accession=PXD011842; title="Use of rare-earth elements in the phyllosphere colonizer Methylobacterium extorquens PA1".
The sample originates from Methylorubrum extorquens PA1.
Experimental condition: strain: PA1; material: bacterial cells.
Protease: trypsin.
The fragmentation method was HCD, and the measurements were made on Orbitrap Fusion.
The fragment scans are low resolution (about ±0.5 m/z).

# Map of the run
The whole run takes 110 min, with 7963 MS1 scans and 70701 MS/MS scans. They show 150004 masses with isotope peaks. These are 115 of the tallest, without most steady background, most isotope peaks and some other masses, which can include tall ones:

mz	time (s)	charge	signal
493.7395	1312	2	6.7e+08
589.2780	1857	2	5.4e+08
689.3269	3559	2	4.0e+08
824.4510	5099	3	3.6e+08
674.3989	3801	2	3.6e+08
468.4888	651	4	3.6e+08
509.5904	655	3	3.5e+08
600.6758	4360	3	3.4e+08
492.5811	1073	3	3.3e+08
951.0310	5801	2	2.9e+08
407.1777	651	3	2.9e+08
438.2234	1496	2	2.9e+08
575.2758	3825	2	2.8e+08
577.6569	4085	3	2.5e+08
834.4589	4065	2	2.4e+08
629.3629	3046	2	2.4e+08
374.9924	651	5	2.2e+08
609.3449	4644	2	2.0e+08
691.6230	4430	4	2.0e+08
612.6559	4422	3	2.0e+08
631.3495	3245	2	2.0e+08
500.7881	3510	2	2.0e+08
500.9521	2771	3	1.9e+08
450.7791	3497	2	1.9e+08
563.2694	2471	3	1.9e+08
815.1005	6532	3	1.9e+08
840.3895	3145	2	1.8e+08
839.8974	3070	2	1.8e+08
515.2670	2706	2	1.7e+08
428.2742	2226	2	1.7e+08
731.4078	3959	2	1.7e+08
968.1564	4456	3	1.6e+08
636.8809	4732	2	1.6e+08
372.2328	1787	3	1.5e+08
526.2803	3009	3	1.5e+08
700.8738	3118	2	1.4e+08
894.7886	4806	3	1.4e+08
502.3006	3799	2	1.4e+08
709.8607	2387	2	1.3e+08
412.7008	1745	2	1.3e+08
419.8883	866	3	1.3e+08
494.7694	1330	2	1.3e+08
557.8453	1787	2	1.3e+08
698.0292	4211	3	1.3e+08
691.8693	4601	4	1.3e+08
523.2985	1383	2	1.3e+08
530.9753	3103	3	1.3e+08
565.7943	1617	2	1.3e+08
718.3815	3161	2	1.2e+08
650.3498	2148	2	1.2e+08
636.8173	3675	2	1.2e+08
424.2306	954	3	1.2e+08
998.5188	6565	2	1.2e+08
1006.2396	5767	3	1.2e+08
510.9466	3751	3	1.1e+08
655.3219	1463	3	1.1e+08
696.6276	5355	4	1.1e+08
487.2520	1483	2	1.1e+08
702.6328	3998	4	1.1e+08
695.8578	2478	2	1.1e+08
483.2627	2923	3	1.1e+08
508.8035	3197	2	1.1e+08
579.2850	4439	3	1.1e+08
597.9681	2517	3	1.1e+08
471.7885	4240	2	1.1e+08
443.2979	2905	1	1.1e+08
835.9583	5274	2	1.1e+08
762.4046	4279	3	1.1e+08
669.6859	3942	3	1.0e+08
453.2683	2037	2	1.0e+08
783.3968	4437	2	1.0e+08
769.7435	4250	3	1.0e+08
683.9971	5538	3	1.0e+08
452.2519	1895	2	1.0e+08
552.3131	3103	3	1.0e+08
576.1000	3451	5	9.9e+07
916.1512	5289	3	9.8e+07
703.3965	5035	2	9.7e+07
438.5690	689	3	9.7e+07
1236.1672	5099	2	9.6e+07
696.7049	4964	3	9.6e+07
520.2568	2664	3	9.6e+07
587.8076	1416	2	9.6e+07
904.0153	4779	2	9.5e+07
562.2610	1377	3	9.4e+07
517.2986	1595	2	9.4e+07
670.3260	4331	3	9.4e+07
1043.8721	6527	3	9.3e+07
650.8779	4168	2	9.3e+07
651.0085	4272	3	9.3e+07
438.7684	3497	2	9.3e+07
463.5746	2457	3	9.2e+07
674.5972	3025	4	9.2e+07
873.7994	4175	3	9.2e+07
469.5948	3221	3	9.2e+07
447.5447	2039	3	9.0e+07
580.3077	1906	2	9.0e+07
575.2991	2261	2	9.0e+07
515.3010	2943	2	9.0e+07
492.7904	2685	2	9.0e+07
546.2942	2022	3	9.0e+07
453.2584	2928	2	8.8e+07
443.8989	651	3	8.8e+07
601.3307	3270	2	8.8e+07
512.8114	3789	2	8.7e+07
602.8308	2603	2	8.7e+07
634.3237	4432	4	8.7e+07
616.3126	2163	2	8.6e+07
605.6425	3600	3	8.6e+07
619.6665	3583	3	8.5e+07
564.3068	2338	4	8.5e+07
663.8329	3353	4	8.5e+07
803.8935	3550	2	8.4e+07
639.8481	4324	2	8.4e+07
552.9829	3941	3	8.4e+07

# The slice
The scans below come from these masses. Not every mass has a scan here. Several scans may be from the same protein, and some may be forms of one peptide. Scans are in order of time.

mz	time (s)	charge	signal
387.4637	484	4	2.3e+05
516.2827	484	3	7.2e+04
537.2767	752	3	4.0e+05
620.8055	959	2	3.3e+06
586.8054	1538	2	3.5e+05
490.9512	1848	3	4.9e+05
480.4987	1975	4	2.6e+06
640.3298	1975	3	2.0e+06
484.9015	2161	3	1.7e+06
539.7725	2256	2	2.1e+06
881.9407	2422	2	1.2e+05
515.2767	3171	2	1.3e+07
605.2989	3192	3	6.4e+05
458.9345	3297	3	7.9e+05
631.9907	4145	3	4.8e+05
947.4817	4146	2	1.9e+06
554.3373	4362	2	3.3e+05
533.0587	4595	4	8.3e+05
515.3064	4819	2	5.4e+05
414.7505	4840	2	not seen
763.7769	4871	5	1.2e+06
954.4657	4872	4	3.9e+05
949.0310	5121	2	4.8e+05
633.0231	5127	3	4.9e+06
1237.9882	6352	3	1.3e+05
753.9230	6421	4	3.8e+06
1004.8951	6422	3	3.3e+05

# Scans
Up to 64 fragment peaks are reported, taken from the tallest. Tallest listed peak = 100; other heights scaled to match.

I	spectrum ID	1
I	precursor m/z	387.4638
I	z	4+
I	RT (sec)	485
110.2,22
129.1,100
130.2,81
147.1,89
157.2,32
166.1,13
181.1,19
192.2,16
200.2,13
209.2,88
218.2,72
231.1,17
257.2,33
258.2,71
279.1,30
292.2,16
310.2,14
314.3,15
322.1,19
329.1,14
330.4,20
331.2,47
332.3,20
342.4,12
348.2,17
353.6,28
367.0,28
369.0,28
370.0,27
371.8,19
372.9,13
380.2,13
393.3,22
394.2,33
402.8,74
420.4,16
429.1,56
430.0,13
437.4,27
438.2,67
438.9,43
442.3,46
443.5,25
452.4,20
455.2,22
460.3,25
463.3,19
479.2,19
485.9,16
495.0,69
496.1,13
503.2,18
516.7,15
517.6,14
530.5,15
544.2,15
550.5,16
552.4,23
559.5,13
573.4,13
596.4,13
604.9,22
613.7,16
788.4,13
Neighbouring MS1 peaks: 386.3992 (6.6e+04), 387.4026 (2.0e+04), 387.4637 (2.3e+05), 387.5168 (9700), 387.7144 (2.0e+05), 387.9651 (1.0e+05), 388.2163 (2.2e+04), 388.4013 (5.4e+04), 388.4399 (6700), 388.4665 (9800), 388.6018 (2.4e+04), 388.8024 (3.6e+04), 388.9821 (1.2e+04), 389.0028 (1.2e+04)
Match: LAHATKHNDVELAK (secure)
Source protein: ATP-dependent Clp protease ATP-binding subunit ClpX (clpX, A9W5F6, Methylorubrum extorquens)
Annotated peaks:
- immonium H, 110.2
- y1-H2O, 129.1
- y1, 147.1
- a2, 157.2
- y2-H2O, 200.2
- y2, 218.2
- b3, 322.1
- y3, 331.2
- b7++, 380.2
- b4, 393.3
- b8++, 437.4
- y4, 460.3
- y8++, 463.3
- b9++, 495.0
- y5, 559.5
- y11++, 613.7
- y7, 788.4

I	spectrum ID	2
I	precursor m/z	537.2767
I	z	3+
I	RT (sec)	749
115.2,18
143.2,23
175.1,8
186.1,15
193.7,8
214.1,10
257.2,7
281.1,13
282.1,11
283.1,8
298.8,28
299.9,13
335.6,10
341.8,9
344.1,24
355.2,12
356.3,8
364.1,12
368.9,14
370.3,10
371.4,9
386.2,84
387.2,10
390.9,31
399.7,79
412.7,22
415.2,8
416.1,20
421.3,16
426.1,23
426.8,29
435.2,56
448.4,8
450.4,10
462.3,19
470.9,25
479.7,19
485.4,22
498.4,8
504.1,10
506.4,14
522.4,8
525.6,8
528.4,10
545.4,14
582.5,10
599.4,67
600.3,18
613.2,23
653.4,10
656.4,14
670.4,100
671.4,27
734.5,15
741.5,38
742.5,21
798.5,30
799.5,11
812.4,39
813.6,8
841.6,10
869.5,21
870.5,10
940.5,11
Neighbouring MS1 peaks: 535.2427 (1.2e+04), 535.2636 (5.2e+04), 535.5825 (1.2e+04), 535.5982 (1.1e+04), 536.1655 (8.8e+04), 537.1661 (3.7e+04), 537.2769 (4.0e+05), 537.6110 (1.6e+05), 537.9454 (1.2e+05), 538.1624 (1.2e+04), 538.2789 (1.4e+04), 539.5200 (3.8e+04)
Match: AAARNEGQAAANVPNR (secure)
Source protein: 1,4-alpha-glucan branching enzyme GlgB (glgB, A0A2N9AQP5, Methylorubrum extorquens)
Annotated peaks:
- a2, 115.2
- b2, 143.2
- y1, 175.1
- a3 or b4++, 186.1
- y3++, 193.7
- b3, 214.1
- b4, 370.3
- y3, 386.2
- y3 13C, 387.2
- b8-H2O++, 390.9
- b8++, 399.7
- b9++, 435.2
- y9++ or b10++, 470.9
- y4, 485.4
- b11++, 506.4
- y5, 599.4
- y5 13C, 600.3
- b13++, 613.2
- b7-NH3 or y6-NH3, 653.4
- y6 or b7, 670.4
- y14++, 734.5
- y7, 741.5
- y7 13C, 742.5
- b8, 798.5
- b8 13C, 799.5
- y8, 812.4
- y8 13C, 813.6
- b9, 869.5
- b9 13C, 870.5
- b10 or y9, 940.5

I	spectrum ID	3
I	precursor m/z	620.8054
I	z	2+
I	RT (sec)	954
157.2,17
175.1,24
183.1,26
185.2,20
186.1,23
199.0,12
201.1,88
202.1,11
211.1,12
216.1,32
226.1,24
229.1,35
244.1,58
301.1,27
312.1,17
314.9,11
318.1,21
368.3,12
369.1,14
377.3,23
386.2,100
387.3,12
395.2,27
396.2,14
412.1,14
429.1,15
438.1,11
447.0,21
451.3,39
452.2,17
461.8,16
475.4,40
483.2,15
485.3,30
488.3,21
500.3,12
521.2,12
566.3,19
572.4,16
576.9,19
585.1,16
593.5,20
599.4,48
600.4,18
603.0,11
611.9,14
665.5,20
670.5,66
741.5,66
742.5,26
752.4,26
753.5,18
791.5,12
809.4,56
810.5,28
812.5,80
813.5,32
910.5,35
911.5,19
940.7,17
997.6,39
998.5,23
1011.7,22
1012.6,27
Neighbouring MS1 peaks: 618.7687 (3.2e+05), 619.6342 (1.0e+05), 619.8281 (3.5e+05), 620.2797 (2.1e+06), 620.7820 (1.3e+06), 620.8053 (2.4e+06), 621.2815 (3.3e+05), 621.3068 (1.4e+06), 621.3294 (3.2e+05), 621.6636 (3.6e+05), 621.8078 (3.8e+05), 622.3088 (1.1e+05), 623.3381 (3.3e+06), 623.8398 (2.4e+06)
Against scan 2, the neutral mass is about 369.21 Da lighter. The peaks in common include that scan's y1, y3, y4, y5, y7 and y8. Moved by the same mass: scan 2's b8 to 429.1 (b4 here), b9 to 500.3 (b5 here).
Match: NEGQAAANVPNR (secure)
Source protein: 1,4-alpha-glucan branching enzyme GlgB (glgB, A0A2N9AQP5, Methylorubrum extorquens)
Annotated peaks:
- y1-H2O, 157.2
- y1, 175.1
- a2, 216.1
- b2-H2O, 226.1
- b2, 244.1
- b3, 301.1
- y3-H2O, 368.3
- y3, 386.2
- y3 13C, 387.3
- b4, 429.1
- b5-NH3, 483.2
- y4, 485.3
- b5, 500.3
- y5, 599.4
- y5 13C, 600.4
- p-H2O++, 611.9
- y6, 670.5
- y7, 741.5
- y7 13C, 742.5
- y8, 812.5
- y8 13C, 813.5
- y9, 940.7
- y10, 997.6
- y10 13C, 998.5

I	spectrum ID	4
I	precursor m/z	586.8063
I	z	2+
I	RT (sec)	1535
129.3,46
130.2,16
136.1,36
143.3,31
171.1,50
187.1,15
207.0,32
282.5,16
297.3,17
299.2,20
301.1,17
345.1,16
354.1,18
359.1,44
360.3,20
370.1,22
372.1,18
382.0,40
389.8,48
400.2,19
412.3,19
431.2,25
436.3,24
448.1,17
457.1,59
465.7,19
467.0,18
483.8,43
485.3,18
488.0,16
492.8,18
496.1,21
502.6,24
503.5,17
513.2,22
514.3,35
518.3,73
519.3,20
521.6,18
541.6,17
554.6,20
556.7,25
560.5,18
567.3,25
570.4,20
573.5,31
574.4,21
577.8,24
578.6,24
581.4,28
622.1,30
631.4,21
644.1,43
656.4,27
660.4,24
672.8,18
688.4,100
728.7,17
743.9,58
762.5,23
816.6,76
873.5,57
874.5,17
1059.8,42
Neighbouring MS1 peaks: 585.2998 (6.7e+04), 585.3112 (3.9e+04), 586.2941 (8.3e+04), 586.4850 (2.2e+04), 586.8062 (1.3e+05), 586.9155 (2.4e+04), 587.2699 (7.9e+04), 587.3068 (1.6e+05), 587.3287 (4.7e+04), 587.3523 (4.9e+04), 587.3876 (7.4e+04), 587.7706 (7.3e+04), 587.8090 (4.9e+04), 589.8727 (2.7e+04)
Match: IGEGGAGLSAGQR (secure)
Source protein: Putative type I secretion system ATPase (KEC54_15400, A0A1P8QTH4, Methylorubrum extorquens)
Annotated peaks:
- a2, 143.3
- b2, 171.1
- y4, 431.2
- b6, 485.3
- y5, 518.3
- y5 13C, 519.3
- p-H2O++, 577.8
- y6, 631.4
- y7, 688.4
- y9, 816.6
- y10, 873.5
- y10 13C, 874.5
- y12, 1059.8

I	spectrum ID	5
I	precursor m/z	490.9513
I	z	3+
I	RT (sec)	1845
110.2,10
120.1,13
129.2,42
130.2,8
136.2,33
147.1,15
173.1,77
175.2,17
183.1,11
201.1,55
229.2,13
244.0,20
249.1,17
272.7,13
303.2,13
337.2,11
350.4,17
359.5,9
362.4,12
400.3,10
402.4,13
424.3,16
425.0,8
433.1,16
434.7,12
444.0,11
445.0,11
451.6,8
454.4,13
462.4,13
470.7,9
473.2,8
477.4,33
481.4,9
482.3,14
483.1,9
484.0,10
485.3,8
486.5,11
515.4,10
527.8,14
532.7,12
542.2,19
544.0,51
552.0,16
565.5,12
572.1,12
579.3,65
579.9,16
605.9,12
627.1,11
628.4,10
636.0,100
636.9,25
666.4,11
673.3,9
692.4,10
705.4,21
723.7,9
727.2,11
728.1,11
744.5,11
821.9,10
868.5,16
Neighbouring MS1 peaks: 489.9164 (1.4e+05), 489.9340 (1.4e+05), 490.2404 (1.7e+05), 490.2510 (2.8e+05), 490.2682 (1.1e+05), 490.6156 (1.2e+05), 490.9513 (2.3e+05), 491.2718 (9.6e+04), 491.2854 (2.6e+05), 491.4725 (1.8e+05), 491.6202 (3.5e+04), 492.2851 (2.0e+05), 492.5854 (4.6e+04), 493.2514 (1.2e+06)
Match: SILAGKIDEAAARR (secure)
Source protein: Methyltransferase type 12 (KEC54_18475, A0AAX3WAE4, Methylorubrum extorquens)
Annotated peaks:
- a2, 173.1
- y1, 175.2
- b2-H2O, 183.1
- b2, 201.1
- y3, 402.4
- b5-H2O or y12+++, 424.3
- y4, 473.2
- y9++, 515.4
- y10++, 544.0
- y11++, 579.3
- y12++, 636.0
- y6, 673.3
- y13++, 692.4

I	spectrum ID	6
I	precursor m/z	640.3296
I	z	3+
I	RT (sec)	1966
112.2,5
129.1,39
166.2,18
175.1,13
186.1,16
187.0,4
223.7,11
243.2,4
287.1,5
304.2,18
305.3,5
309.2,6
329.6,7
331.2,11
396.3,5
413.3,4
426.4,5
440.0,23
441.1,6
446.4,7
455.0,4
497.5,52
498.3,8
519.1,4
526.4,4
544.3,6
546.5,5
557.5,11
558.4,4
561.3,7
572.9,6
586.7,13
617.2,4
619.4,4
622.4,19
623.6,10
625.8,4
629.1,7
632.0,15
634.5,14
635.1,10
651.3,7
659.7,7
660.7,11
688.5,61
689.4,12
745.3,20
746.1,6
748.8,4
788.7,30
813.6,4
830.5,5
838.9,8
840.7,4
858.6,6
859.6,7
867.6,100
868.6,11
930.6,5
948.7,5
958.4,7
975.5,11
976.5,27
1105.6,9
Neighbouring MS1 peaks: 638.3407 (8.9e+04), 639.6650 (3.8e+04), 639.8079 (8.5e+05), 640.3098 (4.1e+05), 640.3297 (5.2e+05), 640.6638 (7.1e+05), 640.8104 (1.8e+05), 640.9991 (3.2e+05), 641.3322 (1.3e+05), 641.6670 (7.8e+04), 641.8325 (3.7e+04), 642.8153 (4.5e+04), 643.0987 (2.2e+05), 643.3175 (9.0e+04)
Match: GKGTSIGFGASVQAPDDRR (secure)
Source protein: ATP-dependent Clp protease ATP-binding subunit ClpX (clpX, A9W5F6, Methylorubrum extorquens)
Annotated peaks:
- y2++, 166.2
- y1, 175.1
- b2, 186.1
- y3++, 223.7
- b3, 243.2
- y2, 331.2
- y3, 446.4
- y10++, 557.5
- y4, 561.3
- y11++ or b13-H2O++, 586.7
- b14-H2O++, 622.4
- p-H2O+++, 634.5
- y12++, 659.7
- y13++, 688.5
- y14++, 745.3
- y15++, 788.7
- y16++, 838.9
- y17++, 867.6

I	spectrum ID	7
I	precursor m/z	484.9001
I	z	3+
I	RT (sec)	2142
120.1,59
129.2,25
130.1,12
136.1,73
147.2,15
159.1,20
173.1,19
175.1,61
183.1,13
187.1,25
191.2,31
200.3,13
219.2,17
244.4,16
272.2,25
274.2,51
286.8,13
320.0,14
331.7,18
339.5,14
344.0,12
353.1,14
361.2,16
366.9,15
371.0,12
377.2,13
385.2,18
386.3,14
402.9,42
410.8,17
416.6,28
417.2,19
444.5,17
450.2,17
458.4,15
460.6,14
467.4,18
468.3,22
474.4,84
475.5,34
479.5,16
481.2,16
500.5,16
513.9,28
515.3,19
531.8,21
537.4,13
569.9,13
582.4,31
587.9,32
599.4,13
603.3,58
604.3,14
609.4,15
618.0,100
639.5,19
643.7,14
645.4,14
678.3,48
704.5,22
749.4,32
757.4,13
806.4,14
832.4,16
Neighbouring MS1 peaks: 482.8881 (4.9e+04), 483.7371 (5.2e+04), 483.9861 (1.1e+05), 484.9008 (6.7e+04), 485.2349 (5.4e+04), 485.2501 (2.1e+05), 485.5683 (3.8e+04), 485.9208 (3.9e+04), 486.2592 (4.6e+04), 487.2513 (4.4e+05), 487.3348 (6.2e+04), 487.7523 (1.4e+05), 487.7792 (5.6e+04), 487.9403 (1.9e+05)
Match: YGRWDATEAEVR (secure)
Source protein: Putative ABC transporter, fused ATPase and permease domains (TK0001_0460, A0A2N9AIN0, Methylorubrum extorquens)
Annotated peaks:
- immonium Y, 136.1
- immonium W, 159.1
- y1, 175.1
- y2, 274.2
- b3, 377.2
- y4, 474.4
- y4 13C, 475.5
- y5, 603.3
- y5 13C, 604.3
- y11++, 645.4
- b5, 678.3
- y6, 704.5
- b6, 749.4
- b7-H2O, 832.4

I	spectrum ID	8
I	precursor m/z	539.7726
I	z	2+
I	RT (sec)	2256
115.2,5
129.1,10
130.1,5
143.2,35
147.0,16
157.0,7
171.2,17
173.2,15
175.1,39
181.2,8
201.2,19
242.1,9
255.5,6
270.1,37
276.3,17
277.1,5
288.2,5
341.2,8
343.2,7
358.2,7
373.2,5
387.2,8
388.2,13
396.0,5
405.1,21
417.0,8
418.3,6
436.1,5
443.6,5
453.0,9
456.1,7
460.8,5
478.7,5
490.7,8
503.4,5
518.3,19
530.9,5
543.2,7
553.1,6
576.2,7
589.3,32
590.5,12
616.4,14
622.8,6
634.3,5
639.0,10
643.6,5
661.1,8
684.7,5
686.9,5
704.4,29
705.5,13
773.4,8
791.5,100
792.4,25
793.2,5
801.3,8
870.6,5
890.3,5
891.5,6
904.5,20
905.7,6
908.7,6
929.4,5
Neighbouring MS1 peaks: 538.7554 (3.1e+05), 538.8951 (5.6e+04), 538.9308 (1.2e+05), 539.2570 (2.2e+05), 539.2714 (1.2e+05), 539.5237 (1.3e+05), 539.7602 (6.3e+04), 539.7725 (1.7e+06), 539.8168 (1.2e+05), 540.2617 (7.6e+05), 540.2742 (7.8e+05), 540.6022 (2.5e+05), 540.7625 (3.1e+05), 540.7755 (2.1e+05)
Match: SSISDAIETR (secure)
Source protein: Methyltransferase type 12 (KEC54_18475, A0AAX3WAE4, Methylorubrum extorquens)
Annotated peaks:
- a2, 147.0
- b2 or y1, 175.1
- b3-H2O, 270.1
- y2, 276.3
- b3, 288.2
- y3-NH3, 388.2
- y3, 405.1
- y8++, 453.0
- y4, 518.3
- p-H2O++, 530.9
- y5, 589.3
- y5 13C, 590.5
- y6, 704.4
- y6 13C, 705.5
- y7-H2O, 773.4
- y7, 791.5
- y7 13C, 792.4
- y8, 904.5
- y8 13C, 905.7

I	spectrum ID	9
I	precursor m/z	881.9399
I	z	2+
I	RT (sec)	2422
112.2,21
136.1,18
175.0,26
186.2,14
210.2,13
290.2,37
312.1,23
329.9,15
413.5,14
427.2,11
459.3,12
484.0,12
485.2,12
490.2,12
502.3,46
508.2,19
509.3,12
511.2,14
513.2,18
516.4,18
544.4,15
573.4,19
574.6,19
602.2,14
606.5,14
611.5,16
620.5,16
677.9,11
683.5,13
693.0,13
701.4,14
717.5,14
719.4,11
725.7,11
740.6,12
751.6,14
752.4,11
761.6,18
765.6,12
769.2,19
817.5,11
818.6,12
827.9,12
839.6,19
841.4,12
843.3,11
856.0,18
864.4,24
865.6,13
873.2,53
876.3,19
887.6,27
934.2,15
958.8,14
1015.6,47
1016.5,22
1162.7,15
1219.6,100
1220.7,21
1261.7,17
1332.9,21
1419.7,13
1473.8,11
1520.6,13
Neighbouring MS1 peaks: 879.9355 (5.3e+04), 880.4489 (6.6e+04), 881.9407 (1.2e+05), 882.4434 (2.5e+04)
Match: GKGTSIGFGASVQAPDDR (secure)
Source protein: ATP-dependent Clp protease ATP-binding subunit ClpX (clpX, A9W5F6, Methylorubrum extorquens)
Annotated peaks:
- b2, 186.2
- y2, 290.2
- y4, 502.3
- a6, 516.4
- b6, 544.4
- y5, 573.4
- y6, 701.4
- p-H2O++, 873.2
- y8, 887.6
- y10, 1015.6
- y10 13C, 1016.5
- y11, 1162.7
- y12, 1219.6
- y12 13C, 1220.7
- b14, 1261.7
- y13, 1332.9
- y14, 1419.7
- b16, 1473.8

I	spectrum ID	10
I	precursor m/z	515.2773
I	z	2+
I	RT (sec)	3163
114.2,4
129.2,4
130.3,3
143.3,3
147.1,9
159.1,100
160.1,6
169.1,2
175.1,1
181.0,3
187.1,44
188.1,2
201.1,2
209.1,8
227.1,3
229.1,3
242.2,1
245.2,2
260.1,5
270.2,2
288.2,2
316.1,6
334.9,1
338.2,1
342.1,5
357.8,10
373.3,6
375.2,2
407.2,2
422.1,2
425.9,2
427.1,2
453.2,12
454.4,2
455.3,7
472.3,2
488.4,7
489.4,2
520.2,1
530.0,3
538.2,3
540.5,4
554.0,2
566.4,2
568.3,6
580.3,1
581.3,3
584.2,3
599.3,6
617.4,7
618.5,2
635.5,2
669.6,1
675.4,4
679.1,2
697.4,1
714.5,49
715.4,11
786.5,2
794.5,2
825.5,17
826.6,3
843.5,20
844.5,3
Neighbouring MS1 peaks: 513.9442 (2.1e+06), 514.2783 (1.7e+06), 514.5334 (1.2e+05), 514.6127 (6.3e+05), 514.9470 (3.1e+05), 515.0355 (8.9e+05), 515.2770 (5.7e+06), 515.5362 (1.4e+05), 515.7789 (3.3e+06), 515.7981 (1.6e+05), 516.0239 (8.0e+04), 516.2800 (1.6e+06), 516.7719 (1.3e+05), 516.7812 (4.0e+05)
Match: SVEPEDLLK (secure)
Source protein: ATP-dependent Clp protease ATP-binding subunit ClpX (clpX, A9W5F6, Methylorubrum extorquens)
Annotated peaks:
- y1-H2O, 129.2
- y1, 147.1
- a2, 159.1
- b2, 187.1
- y2, 260.1
- b3, 316.1
- y6++, 357.8
- y3, 373.3
- y4, 488.4
- y4 13C, 489.4
- y5-H2O, 599.3
- y5, 617.4
- y5 13C, 618.5
- y6, 714.5
- y6 13C, 715.4
- y7-H2O, 825.5
- y7, 843.5
- y7 13C, 844.5

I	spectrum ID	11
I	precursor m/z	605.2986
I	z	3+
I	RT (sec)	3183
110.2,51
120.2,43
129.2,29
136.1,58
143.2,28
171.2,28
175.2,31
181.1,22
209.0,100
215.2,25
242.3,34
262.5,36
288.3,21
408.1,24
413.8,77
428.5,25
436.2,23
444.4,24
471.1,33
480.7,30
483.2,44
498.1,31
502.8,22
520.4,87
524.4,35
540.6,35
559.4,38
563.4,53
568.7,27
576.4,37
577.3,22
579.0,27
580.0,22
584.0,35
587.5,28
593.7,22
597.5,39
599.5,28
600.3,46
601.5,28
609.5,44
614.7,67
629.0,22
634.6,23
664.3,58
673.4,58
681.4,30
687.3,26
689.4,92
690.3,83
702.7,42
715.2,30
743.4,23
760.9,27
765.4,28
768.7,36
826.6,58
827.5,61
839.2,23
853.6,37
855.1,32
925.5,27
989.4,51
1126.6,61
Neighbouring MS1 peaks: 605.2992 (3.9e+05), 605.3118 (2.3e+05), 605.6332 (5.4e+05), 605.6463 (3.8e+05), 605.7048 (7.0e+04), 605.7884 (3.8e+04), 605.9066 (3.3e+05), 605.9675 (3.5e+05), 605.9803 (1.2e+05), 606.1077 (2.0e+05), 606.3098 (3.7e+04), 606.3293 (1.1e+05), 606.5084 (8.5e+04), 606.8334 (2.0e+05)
Match: HAAMSVYEVHLGSWAR (secure)
Source protein: 1,4-alpha-glucan branching enzyme GlgB (glgB, A0A2N9AQP5, Methylorubrum extorquens)
Annotated peaks:
- immonium H, 110.2
- immonium Y, 136.1
- y1, 175.2
- a2, 181.1
- b11+++ or y7++, 413.8
- b10++, 563.4
- y5, 576.4
- b6, 597.5
- p-H2O+++, 599.5
- y10++, 609.5
- y6, 689.4
- y12++, 702.7
- y7, 826.6
- y15++, 839.2
- y8, 925.5

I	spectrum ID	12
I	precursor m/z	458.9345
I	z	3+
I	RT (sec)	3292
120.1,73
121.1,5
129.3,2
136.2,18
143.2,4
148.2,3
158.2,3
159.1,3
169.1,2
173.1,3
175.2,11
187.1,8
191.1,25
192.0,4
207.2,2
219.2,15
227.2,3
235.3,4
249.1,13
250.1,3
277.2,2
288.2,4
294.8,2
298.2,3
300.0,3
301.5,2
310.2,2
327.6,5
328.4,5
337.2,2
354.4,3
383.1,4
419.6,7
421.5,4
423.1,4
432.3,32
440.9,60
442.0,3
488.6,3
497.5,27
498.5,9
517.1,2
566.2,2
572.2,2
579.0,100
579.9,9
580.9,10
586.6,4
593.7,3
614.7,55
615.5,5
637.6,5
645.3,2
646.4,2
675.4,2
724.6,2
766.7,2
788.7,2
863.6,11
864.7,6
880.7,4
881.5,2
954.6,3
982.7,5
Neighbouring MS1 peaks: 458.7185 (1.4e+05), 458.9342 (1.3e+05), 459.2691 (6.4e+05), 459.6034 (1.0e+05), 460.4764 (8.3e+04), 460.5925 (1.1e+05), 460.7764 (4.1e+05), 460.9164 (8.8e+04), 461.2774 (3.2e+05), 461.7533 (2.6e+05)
Match: FAYIPERPILR (secure)
Source protein: Putative ABC transporter, fused ATPase and permease domains (TK0001_0460, A0A2N9AIN0, Methylorubrum extorquens)
Annotated peaks:
- immonium F, 120.1
- immonium Y, 136.2
- y1, 175.2
- a2, 191.1
- b2, 219.2
- y7++, 440.9
- y8++, 497.5
- y9++, 579.0
- y10++, 614.7
- y7-NH3, 863.6
- y7-NH3 13C, 864.7
- y7, 880.7
- y7 13C, 881.5

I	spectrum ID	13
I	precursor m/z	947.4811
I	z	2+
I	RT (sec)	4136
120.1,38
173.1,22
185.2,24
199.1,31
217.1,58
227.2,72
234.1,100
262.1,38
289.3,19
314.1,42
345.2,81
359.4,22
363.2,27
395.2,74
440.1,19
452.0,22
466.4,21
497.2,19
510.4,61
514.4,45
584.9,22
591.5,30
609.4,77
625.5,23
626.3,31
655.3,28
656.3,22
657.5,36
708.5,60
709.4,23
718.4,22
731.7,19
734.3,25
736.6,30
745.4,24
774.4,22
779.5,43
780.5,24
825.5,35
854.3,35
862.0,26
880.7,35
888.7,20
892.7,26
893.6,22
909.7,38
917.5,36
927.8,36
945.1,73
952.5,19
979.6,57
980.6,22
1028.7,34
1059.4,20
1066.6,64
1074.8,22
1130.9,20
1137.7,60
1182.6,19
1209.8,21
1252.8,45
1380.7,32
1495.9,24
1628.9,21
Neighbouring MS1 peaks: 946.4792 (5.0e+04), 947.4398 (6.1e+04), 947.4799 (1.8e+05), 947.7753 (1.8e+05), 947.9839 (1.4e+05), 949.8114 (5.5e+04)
Match: LLATDQDASSLAVVDGYR (secure)
Source protein: Methyltransferase type 12 (KEC54_18475, A0AAX3WAE4, Methylorubrum extorquens)
Annotated peaks:
- a2, 199.1
- b2, 227.2
- y3, 395.2
- y4, 510.4
- b5, 514.4
- y5-H2O, 591.5
- y5, 609.4
- b6-NH3, 625.5
- y6, 708.5
- y6 13C, 709.4
- y7, 779.5
- y7 13C, 780.5
- y8, 892.7
- y9, 979.6
- y9 13C, 980.6
- y10, 1066.6
- y11, 1137.7
- y12, 1252.8
- y13, 1380.7
- y14, 1495.9

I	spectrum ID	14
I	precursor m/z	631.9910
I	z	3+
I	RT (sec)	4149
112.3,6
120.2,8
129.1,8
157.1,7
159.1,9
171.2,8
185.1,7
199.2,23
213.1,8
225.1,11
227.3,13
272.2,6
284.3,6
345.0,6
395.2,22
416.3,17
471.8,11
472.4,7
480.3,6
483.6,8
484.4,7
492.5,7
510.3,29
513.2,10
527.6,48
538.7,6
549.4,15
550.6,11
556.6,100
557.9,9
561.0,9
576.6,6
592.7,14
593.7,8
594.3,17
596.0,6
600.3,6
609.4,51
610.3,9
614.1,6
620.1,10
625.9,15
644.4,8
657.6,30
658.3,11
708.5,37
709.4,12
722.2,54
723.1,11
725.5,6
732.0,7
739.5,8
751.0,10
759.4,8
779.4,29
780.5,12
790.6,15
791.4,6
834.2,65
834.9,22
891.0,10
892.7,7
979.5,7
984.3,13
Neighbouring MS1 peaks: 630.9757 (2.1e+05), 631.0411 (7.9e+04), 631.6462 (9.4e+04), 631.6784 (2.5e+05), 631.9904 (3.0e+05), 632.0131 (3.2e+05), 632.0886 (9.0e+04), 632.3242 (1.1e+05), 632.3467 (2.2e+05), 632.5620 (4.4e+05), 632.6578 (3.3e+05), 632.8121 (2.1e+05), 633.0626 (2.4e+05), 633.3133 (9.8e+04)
Same neutral mass as scan 13, in a different charge state and at about the same time. Recurring here: that scan's b2, y3, y4, y5, y6, y7 and y9.
Match: LLATDQDASSLAVVDGYR (secure)
Source protein: Methyltransferase type 12 (KEC54_18475, A0AAX3WAE4, Methylorubrum extorquens)
Annotated peaks:
- y1-H2O, 157.1
- a2, 199.2
- b2, 227.3
- y3, 395.2
- y4, 510.3
- b11-H2O++, 549.4
- y5, 609.4
- y5 13C, 610.3
- y6, 708.5
- y6 13C, 709.4
- y7, 779.4
- y7 13C, 780.5
- y16++, 834.2
- y17++, 891.0
- y9, 979.5

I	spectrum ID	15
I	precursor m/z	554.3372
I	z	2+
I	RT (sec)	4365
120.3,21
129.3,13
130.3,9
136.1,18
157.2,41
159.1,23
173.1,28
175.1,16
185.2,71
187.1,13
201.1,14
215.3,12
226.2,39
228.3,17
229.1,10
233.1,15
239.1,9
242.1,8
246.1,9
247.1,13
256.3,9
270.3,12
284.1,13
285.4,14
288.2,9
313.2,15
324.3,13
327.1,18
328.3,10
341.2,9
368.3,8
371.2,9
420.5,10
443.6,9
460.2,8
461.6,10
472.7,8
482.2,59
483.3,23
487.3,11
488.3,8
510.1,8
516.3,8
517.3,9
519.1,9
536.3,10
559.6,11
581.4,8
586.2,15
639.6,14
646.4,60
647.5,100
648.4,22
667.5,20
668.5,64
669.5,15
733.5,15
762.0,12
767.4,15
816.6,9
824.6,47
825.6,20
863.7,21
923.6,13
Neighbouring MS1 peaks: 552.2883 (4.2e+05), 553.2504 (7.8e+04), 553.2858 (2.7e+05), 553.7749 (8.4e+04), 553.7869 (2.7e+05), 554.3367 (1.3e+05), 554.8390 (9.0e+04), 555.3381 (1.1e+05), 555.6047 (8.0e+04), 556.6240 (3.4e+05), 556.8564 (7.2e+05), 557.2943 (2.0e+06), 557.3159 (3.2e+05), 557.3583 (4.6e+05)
Match: ALVGVWPPIR (secure)
Source protein: Putative type I secretion system ATPase (KEC54_15400, A0A1P8QTH4, Methylorubrum extorquens)
Annotated peaks:
- a2, 157.2
- immonium W, 159.1
- y1, 175.1
- b2, 185.2
- a3, 256.3
- b3, 284.1
- y2, 288.2
- a4, 313.2
- b4, 341.2
- y4, 482.2
- y4 13C, 483.3
- y5, 668.5
- y5 13C, 669.5
- y6, 767.4
- y7, 824.6
- y7 13C, 825.6
- y8, 923.6

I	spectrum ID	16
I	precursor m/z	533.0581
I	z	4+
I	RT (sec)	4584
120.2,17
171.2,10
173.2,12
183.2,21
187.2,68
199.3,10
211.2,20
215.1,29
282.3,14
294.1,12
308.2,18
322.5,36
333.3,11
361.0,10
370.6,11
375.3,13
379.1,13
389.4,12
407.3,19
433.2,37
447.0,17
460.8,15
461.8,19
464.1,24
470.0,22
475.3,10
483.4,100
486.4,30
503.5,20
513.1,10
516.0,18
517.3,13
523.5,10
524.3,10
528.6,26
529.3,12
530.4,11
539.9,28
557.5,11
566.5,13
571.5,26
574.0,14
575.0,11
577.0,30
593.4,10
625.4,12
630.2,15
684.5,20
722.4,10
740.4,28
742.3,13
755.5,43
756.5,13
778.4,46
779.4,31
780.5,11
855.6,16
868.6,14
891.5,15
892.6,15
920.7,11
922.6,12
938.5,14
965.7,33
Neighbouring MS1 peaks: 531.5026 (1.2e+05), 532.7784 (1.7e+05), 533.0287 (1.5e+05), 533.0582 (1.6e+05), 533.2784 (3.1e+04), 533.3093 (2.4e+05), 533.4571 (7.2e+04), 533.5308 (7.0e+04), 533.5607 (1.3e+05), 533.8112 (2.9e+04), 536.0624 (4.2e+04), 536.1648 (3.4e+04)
Match: IGHVFADPTLLPLALTHVSK (secure)
Source protein: Ribonuclease 3 (rnc, A0A1P8QUP5, Methylorubrum extorquens)
Annotated peaks:
- immonium F, 120.2
- b2, 171.2
- b3, 308.2
- y3, 333.3
- b4, 407.3
- b9++, 470.0
- y9++, 483.4
- b10-H2O++, 517.3
- y10++, 539.9
- y5, 571.5
- b11-H2O++, 574.0
- b6, 625.4
- y6, 684.5
- b7, 740.4
- y7, 755.5
- y7 13C, 756.5
- y8, 868.6
- b9, 938.5
- y9, 965.7

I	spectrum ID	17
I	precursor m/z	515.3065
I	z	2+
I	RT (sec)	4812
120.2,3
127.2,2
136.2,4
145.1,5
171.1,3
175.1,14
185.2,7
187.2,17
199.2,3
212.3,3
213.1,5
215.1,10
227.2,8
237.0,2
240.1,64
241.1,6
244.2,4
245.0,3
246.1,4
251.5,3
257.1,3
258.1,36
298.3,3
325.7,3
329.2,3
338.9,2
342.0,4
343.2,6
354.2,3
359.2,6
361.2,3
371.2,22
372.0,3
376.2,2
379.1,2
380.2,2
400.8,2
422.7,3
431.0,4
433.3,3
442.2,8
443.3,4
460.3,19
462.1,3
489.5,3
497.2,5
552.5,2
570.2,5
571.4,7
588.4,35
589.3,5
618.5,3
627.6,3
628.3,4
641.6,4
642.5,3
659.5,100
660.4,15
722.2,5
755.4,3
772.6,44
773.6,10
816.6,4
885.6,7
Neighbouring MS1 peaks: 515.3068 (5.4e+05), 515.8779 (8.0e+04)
Match: (+43.01)-TLLAQTLAR (probable)
Source protein: ATP-dependent Clp protease ATP-binding subunit ClpX (clpX, A9W5F6, Methylorubrum extorquens)
Annotated peaks:
- b1, 145.1
- y1, 175.1
- b2-H2O, 240.1
- y2, 246.1
- b2, 258.1
- a3, 343.2
- y3, 359.2
- b3, 371.2
- b3 13C, 372.0
- y4, 460.3
- y5, 588.4
- y5 13C, 589.3
- y6, 659.5
- y6 13C, 660.4
- y7-NH3, 755.4
- y7, 772.6
- y7 13C, 773.6
- y8, 885.6

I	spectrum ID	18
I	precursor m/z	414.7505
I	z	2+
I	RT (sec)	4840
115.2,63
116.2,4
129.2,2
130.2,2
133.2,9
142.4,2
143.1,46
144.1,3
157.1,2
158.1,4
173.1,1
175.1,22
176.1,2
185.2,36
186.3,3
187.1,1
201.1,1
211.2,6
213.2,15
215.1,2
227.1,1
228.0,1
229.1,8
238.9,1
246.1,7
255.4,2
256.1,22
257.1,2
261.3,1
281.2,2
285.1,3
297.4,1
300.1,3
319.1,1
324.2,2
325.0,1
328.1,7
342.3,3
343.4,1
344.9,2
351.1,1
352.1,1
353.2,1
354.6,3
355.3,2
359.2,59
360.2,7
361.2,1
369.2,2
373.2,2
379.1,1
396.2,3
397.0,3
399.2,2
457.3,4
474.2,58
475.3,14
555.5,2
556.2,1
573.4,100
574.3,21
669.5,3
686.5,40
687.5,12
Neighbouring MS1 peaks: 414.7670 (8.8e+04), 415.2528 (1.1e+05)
Match: ALAVDIAR (secure)
Source protein: DNA ligase-associated DEXH box helicase (BK022_03190, A0A1S1PB88, Methylorubrum extorquens)
Annotated peaks:
- y1-NH3, 158.1
- y1, 175.1
- b2, 185.2
- y2-NH3, 229.1
- y2, 246.1
- b3, 256.1
- y3, 359.2
- y3 13C, 360.2
- y4-NH3, 457.3
- y4, 474.2
- y4 13C, 475.3
- y5, 573.4
- y5 13C, 574.3

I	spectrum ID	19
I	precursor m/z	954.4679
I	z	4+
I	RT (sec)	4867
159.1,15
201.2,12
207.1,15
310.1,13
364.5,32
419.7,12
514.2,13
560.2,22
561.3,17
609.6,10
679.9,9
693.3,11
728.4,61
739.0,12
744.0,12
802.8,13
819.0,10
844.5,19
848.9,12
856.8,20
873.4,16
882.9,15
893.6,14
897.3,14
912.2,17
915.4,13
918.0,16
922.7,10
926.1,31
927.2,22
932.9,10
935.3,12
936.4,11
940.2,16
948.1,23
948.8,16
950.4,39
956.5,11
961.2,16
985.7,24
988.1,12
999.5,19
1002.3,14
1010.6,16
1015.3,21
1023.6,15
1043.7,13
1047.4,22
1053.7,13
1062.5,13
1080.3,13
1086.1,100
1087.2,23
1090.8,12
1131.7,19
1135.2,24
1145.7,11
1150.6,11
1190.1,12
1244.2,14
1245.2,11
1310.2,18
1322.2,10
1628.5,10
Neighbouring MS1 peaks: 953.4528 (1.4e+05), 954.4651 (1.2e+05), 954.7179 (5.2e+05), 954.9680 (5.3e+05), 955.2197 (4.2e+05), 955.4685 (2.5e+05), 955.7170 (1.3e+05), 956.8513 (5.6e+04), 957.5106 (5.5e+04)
Match: DGHLHPDAIAAVMAADHGDAFGVLGPHQVAPGTWEVR (probable)
Source protein: 1,4-alpha-glucan branching enzyme GlgB (glgB, A0A2N9AQP5, Methylorubrum extorquens)
Annotated peaks:
- immonium W, 159.1
- b3, 310.1
- b10++, 514.2
- b5, 560.2
- y7, 844.5
- y8, 915.4
- b19++, 948.1
- p-H2O++++, 950.4
- b9, 956.5
- y18++, 961.2
- a10, 999.5
- y30+++, 1015.3
- y20++, 1047.4
- y31+++, 1053.7
- y33+++, 1131.7
- b23++, 1135.2
- y24++, 1244.2
- y32++, 1628.5

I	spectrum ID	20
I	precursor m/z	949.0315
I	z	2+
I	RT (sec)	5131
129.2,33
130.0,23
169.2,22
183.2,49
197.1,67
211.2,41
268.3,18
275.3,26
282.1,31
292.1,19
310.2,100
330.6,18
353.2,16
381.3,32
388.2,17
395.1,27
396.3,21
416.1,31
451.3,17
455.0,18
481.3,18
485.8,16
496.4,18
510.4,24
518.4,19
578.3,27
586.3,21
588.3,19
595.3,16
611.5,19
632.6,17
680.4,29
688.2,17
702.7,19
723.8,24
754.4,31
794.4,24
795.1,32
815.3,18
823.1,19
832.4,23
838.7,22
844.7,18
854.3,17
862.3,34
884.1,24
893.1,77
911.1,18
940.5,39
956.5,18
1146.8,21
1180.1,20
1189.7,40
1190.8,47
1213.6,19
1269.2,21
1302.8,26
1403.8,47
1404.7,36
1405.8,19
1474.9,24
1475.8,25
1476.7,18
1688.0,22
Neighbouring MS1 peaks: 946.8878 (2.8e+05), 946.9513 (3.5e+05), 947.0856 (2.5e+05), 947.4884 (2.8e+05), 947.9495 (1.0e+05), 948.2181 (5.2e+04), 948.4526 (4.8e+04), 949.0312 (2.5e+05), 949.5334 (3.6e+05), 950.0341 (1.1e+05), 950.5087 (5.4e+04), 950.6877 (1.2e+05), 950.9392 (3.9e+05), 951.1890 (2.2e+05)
Match: LPVLATLEDLDEEALKK (secure)
Source protein: ATP-dependent Clp protease ATP-binding subunit ClpX (clpX, A9W5F6, Methylorubrum extorquens)
Annotated peaks:
- y1-H2O, 129.2
- a2, 183.2
- b2, 211.2
- y2, 275.3
- b3-H2O, 292.1
- b3, 310.2
- y3, 388.2
- y5, 588.3
- y10++ or b6, 595.3
- y12++, 702.7
- y7, 832.4
- p-H2O++, 940.5
- y10, 1189.7
- y11, 1302.8
- y12, 1403.8
- y12 13C, 1404.7
- y13, 1474.9
- y13 13C, 1475.8

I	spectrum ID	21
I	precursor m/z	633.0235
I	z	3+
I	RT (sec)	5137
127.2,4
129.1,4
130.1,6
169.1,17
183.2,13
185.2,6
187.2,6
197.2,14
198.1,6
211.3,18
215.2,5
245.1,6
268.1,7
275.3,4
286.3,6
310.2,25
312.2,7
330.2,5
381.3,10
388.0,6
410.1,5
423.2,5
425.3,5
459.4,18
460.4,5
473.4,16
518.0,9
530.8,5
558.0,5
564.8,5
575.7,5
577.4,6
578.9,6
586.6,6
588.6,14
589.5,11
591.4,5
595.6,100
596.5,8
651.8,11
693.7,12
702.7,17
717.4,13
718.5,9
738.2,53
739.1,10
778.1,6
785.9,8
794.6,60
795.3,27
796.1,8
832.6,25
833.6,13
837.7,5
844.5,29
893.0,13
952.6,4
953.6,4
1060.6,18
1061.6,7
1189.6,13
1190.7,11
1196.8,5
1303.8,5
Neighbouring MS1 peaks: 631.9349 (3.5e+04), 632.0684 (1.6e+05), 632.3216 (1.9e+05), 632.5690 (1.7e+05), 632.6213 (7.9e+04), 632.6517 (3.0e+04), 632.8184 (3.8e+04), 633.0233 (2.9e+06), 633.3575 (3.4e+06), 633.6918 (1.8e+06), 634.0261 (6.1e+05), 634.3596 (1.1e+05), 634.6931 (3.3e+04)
Same neutral mass as scan 20, at another charge and at about the same time. Shared peaks include that scan's b2, b3, y2, y5, y7, y10 and y12++.
Match: LPVLATLEDLDEEALKK (secure)
Source protein: ATP-dependent Clp protease ATP-binding subunit ClpX (clpX, A9W5F6, Methylorubrum extorquens)
Annotated peaks:
- y1-H2O, 129.1
- y1-NH3, 130.1
- a2, 183.2
- b2, 211.3
- y2, 275.3
- b3, 310.2
- b4, 423.2
- y4, 459.4
- y4 13C, 460.4
- y8++, 473.4
- b6-H2O, 577.4
- y5, 588.6
- y10++ or b6, 595.6
- y11++, 651.8
- y12++, 702.7
- y6, 717.4
- y13++, 738.2
- y14++, 794.6
- y7, 832.6
- y7 13C, 833.6
- b8, 837.7
- b9, 952.6
- y9, 1060.6
- y9 13C, 1061.6
- y10, 1189.6
- y10 13C, 1190.7

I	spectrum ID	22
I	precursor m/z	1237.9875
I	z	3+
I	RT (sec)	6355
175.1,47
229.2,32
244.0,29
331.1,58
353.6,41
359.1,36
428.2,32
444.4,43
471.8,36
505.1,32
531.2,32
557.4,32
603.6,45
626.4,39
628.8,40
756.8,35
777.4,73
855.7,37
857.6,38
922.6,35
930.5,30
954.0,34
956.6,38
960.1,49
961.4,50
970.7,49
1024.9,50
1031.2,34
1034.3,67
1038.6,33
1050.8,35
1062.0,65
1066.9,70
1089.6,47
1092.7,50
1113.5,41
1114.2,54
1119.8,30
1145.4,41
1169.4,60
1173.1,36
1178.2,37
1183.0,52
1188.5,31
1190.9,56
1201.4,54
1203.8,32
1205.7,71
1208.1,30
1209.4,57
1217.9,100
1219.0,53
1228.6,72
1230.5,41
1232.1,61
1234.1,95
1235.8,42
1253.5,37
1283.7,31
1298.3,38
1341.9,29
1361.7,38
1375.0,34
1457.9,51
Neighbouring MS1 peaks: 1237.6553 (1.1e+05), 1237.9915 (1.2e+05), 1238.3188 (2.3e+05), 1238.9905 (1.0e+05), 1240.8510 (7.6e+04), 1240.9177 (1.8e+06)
Match: ALYREPFLVVLDEPNANLDAEGENALTQAILGVR isolated at M+1 (probable)
Source protein: Putative type I secretion system ATPase (KEC54_15400, A0A1P8QTH4, Methylorubrum extorquens)
Annotated peaks:
- y1, 175.1
- y3, 331.1
- y4, 444.4
- y5, 557.4
- y8, 857.6
- y9, 970.7
- b9, 1089.6
- b10, 1188.5
- y23++, 1205.7
- y33-H2O+++, 1208.1
- y13, 1341.9

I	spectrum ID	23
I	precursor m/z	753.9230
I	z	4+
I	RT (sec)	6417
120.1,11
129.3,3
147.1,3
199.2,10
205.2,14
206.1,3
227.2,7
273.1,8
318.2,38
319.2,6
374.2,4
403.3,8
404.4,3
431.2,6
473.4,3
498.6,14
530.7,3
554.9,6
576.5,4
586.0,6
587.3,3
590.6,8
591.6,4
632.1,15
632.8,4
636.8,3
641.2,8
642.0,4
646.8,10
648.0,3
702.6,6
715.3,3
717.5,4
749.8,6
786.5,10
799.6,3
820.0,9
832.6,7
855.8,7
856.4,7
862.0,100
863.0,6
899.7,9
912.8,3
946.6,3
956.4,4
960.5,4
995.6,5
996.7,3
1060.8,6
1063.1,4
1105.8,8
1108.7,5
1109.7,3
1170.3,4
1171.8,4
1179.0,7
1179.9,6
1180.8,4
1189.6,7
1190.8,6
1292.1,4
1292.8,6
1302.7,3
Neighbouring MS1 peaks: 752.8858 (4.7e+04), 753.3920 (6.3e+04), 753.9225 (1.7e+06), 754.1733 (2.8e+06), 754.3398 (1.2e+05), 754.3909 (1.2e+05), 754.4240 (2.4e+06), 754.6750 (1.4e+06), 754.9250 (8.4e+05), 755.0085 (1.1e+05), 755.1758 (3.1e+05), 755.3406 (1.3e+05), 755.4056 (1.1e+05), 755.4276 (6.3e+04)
Compared with scan 21, this peptide measures about 1115.61 Da heavier. Recurring here: that scan's y6, y7, y8++ and y10.
Match: FGLIPEFVGRLPVLATLEDLDEEALKK (secure)
Source protein: ATP-dependent Clp protease ATP-binding subunit ClpX (clpX, A9W5F6, Methylorubrum extorquens)
Annotated peaks:
- immonium F, 120.1
- y1, 147.1
- b2, 205.2
- b3, 318.2
- b4, 431.2
- y8++, 473.4
- y6, 717.5
- b7-H2O or y21+++, 786.5
- y7, 832.6
- y24+++, 899.7
- b17++, 912.8
- b9, 960.5
- y21++, 1179.0
- y10, 1189.6
- y11, 1302.7

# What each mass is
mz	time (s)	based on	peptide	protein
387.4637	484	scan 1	LAHATKHNDVELAK	clpX
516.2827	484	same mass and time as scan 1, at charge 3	LAHATKHNDVELAK	clpX
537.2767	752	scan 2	AAARNEGQAAANVPNR	glgB
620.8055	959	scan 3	NEGQAAANVPNR	glgB
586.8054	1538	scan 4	IGEGGAGLSAGQR	Putative type I secretion system ATPase (A0A1P8QTH4)
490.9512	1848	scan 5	SILAGKIDEAAARR	Methyltransferase type 12 (A0AAX3WAE4)
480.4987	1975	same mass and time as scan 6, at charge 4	GKGTSIGFGASVQAPDDRR	clpX
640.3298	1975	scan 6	GKGTSIGFGASVQAPDDRR	clpX
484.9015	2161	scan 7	YGRWDATEAEVR	Putative ABC transporter, fused ATPase and permease domains (A0A2N9AIN0)
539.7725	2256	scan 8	SSISDAIETR	Methyltransferase type 12 (A0AAX3WAE4)
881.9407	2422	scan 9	GKGTSIGFGASVQAPDDR	clpX
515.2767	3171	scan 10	SVEPEDLLK	clpX
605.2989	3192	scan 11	HAAMSVYEVHLGSWAR	glgB
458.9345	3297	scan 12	FAYIPERPILR	Putative ABC transporter, fused ATPase and permease domains (A0A2N9AIN0)
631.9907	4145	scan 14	LLATDQDASSLAVVDGYR	Methyltransferase type 12 (A0AAX3WAE4)
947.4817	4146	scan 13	LLATDQDASSLAVVDGYR	Methyltransferase type 12 (A0AAX3WAE4)
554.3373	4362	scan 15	ALVGVWPPIR	Putative type I secretion system ATPase (A0A1P8QTH4)
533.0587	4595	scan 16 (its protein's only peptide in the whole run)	IGHVFADPTLLPLALTHVSK	rnc (rests on one peptide)
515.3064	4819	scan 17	(+43.01)-TLLAQTLAR	clpX
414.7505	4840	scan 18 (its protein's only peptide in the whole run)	ALAVDIAR	DNA ligase-associated DEXH box helicase (A0A1S1PB88) (rests on one peptide)
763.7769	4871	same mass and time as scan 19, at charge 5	DGHLHPDAIAAVMAADHGDAFGVLGPHQVAPGTWEVR	glgB
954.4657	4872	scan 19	DGHLHPDAIAAVMAADHGDAFGVLGPHQVAPGTWEVR	glgB
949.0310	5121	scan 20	LPVLATLEDLDEEALKK	clpX
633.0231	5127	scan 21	LPVLATLEDLDEEALKK	clpX
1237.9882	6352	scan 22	ALYREPFLVVLDEPNANLDAEGENALTQAILGVR isolated at M+1	Putative type I secretion system ATPase (A0A1P8QTH4)
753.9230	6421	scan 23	FGLIPEFVGRLPVLATLEDLDEEALKK	clpX
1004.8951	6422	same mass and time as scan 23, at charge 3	FGLIPEFVGRLPVLATLEDLDEEALKK	clpX

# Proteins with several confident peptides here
- Scans 1, 6, 9, 10, 17, 20, 21 and 23: 7 peptides of ATP-dependent Clp protease ATP-binding subunit ClpX (clpX, A9W5F6, Methylorubrum extorquens). These scans cover residues 98-111, 125-133, 261-279 and 286-321 of its 423 residues.
- Scans 2, 3, 11 and 19: 4 peptides of 1,4-alpha-glucan branching enzyme GlgB (glgB, A0A2N9AQP5, Methylorubrum extorquens). These scans cover residues 8-23, 56-92 and 297-312 of its 784 residues.
- Scans 4, 15 and 22: 3 peptides of Putative type I secretion system ATPase (KEC54_15400, A0A1P8QTH4, Methylorubrum extorquens). These scans cover residues 378-387, 463-475 and 483-516 of its 582 residues.
- Scans 5, 8, 13 and 14: 3 peptides of Methyltransferase type 12 (KEC54_18475, A0AAX3WAE4, Methylorubrum extorquens). These scans cover residues 170-183 and 213-240 of its 355 residues.
- Scans 7 and 12: 2 peptides of Putative ABC transporter, fused ATPase and permease domains (TK0001_0460, A0A2N9AIN0, Methylorubrum extorquens). These scans cover residues 403-413 and 492-503 of its 663 residues.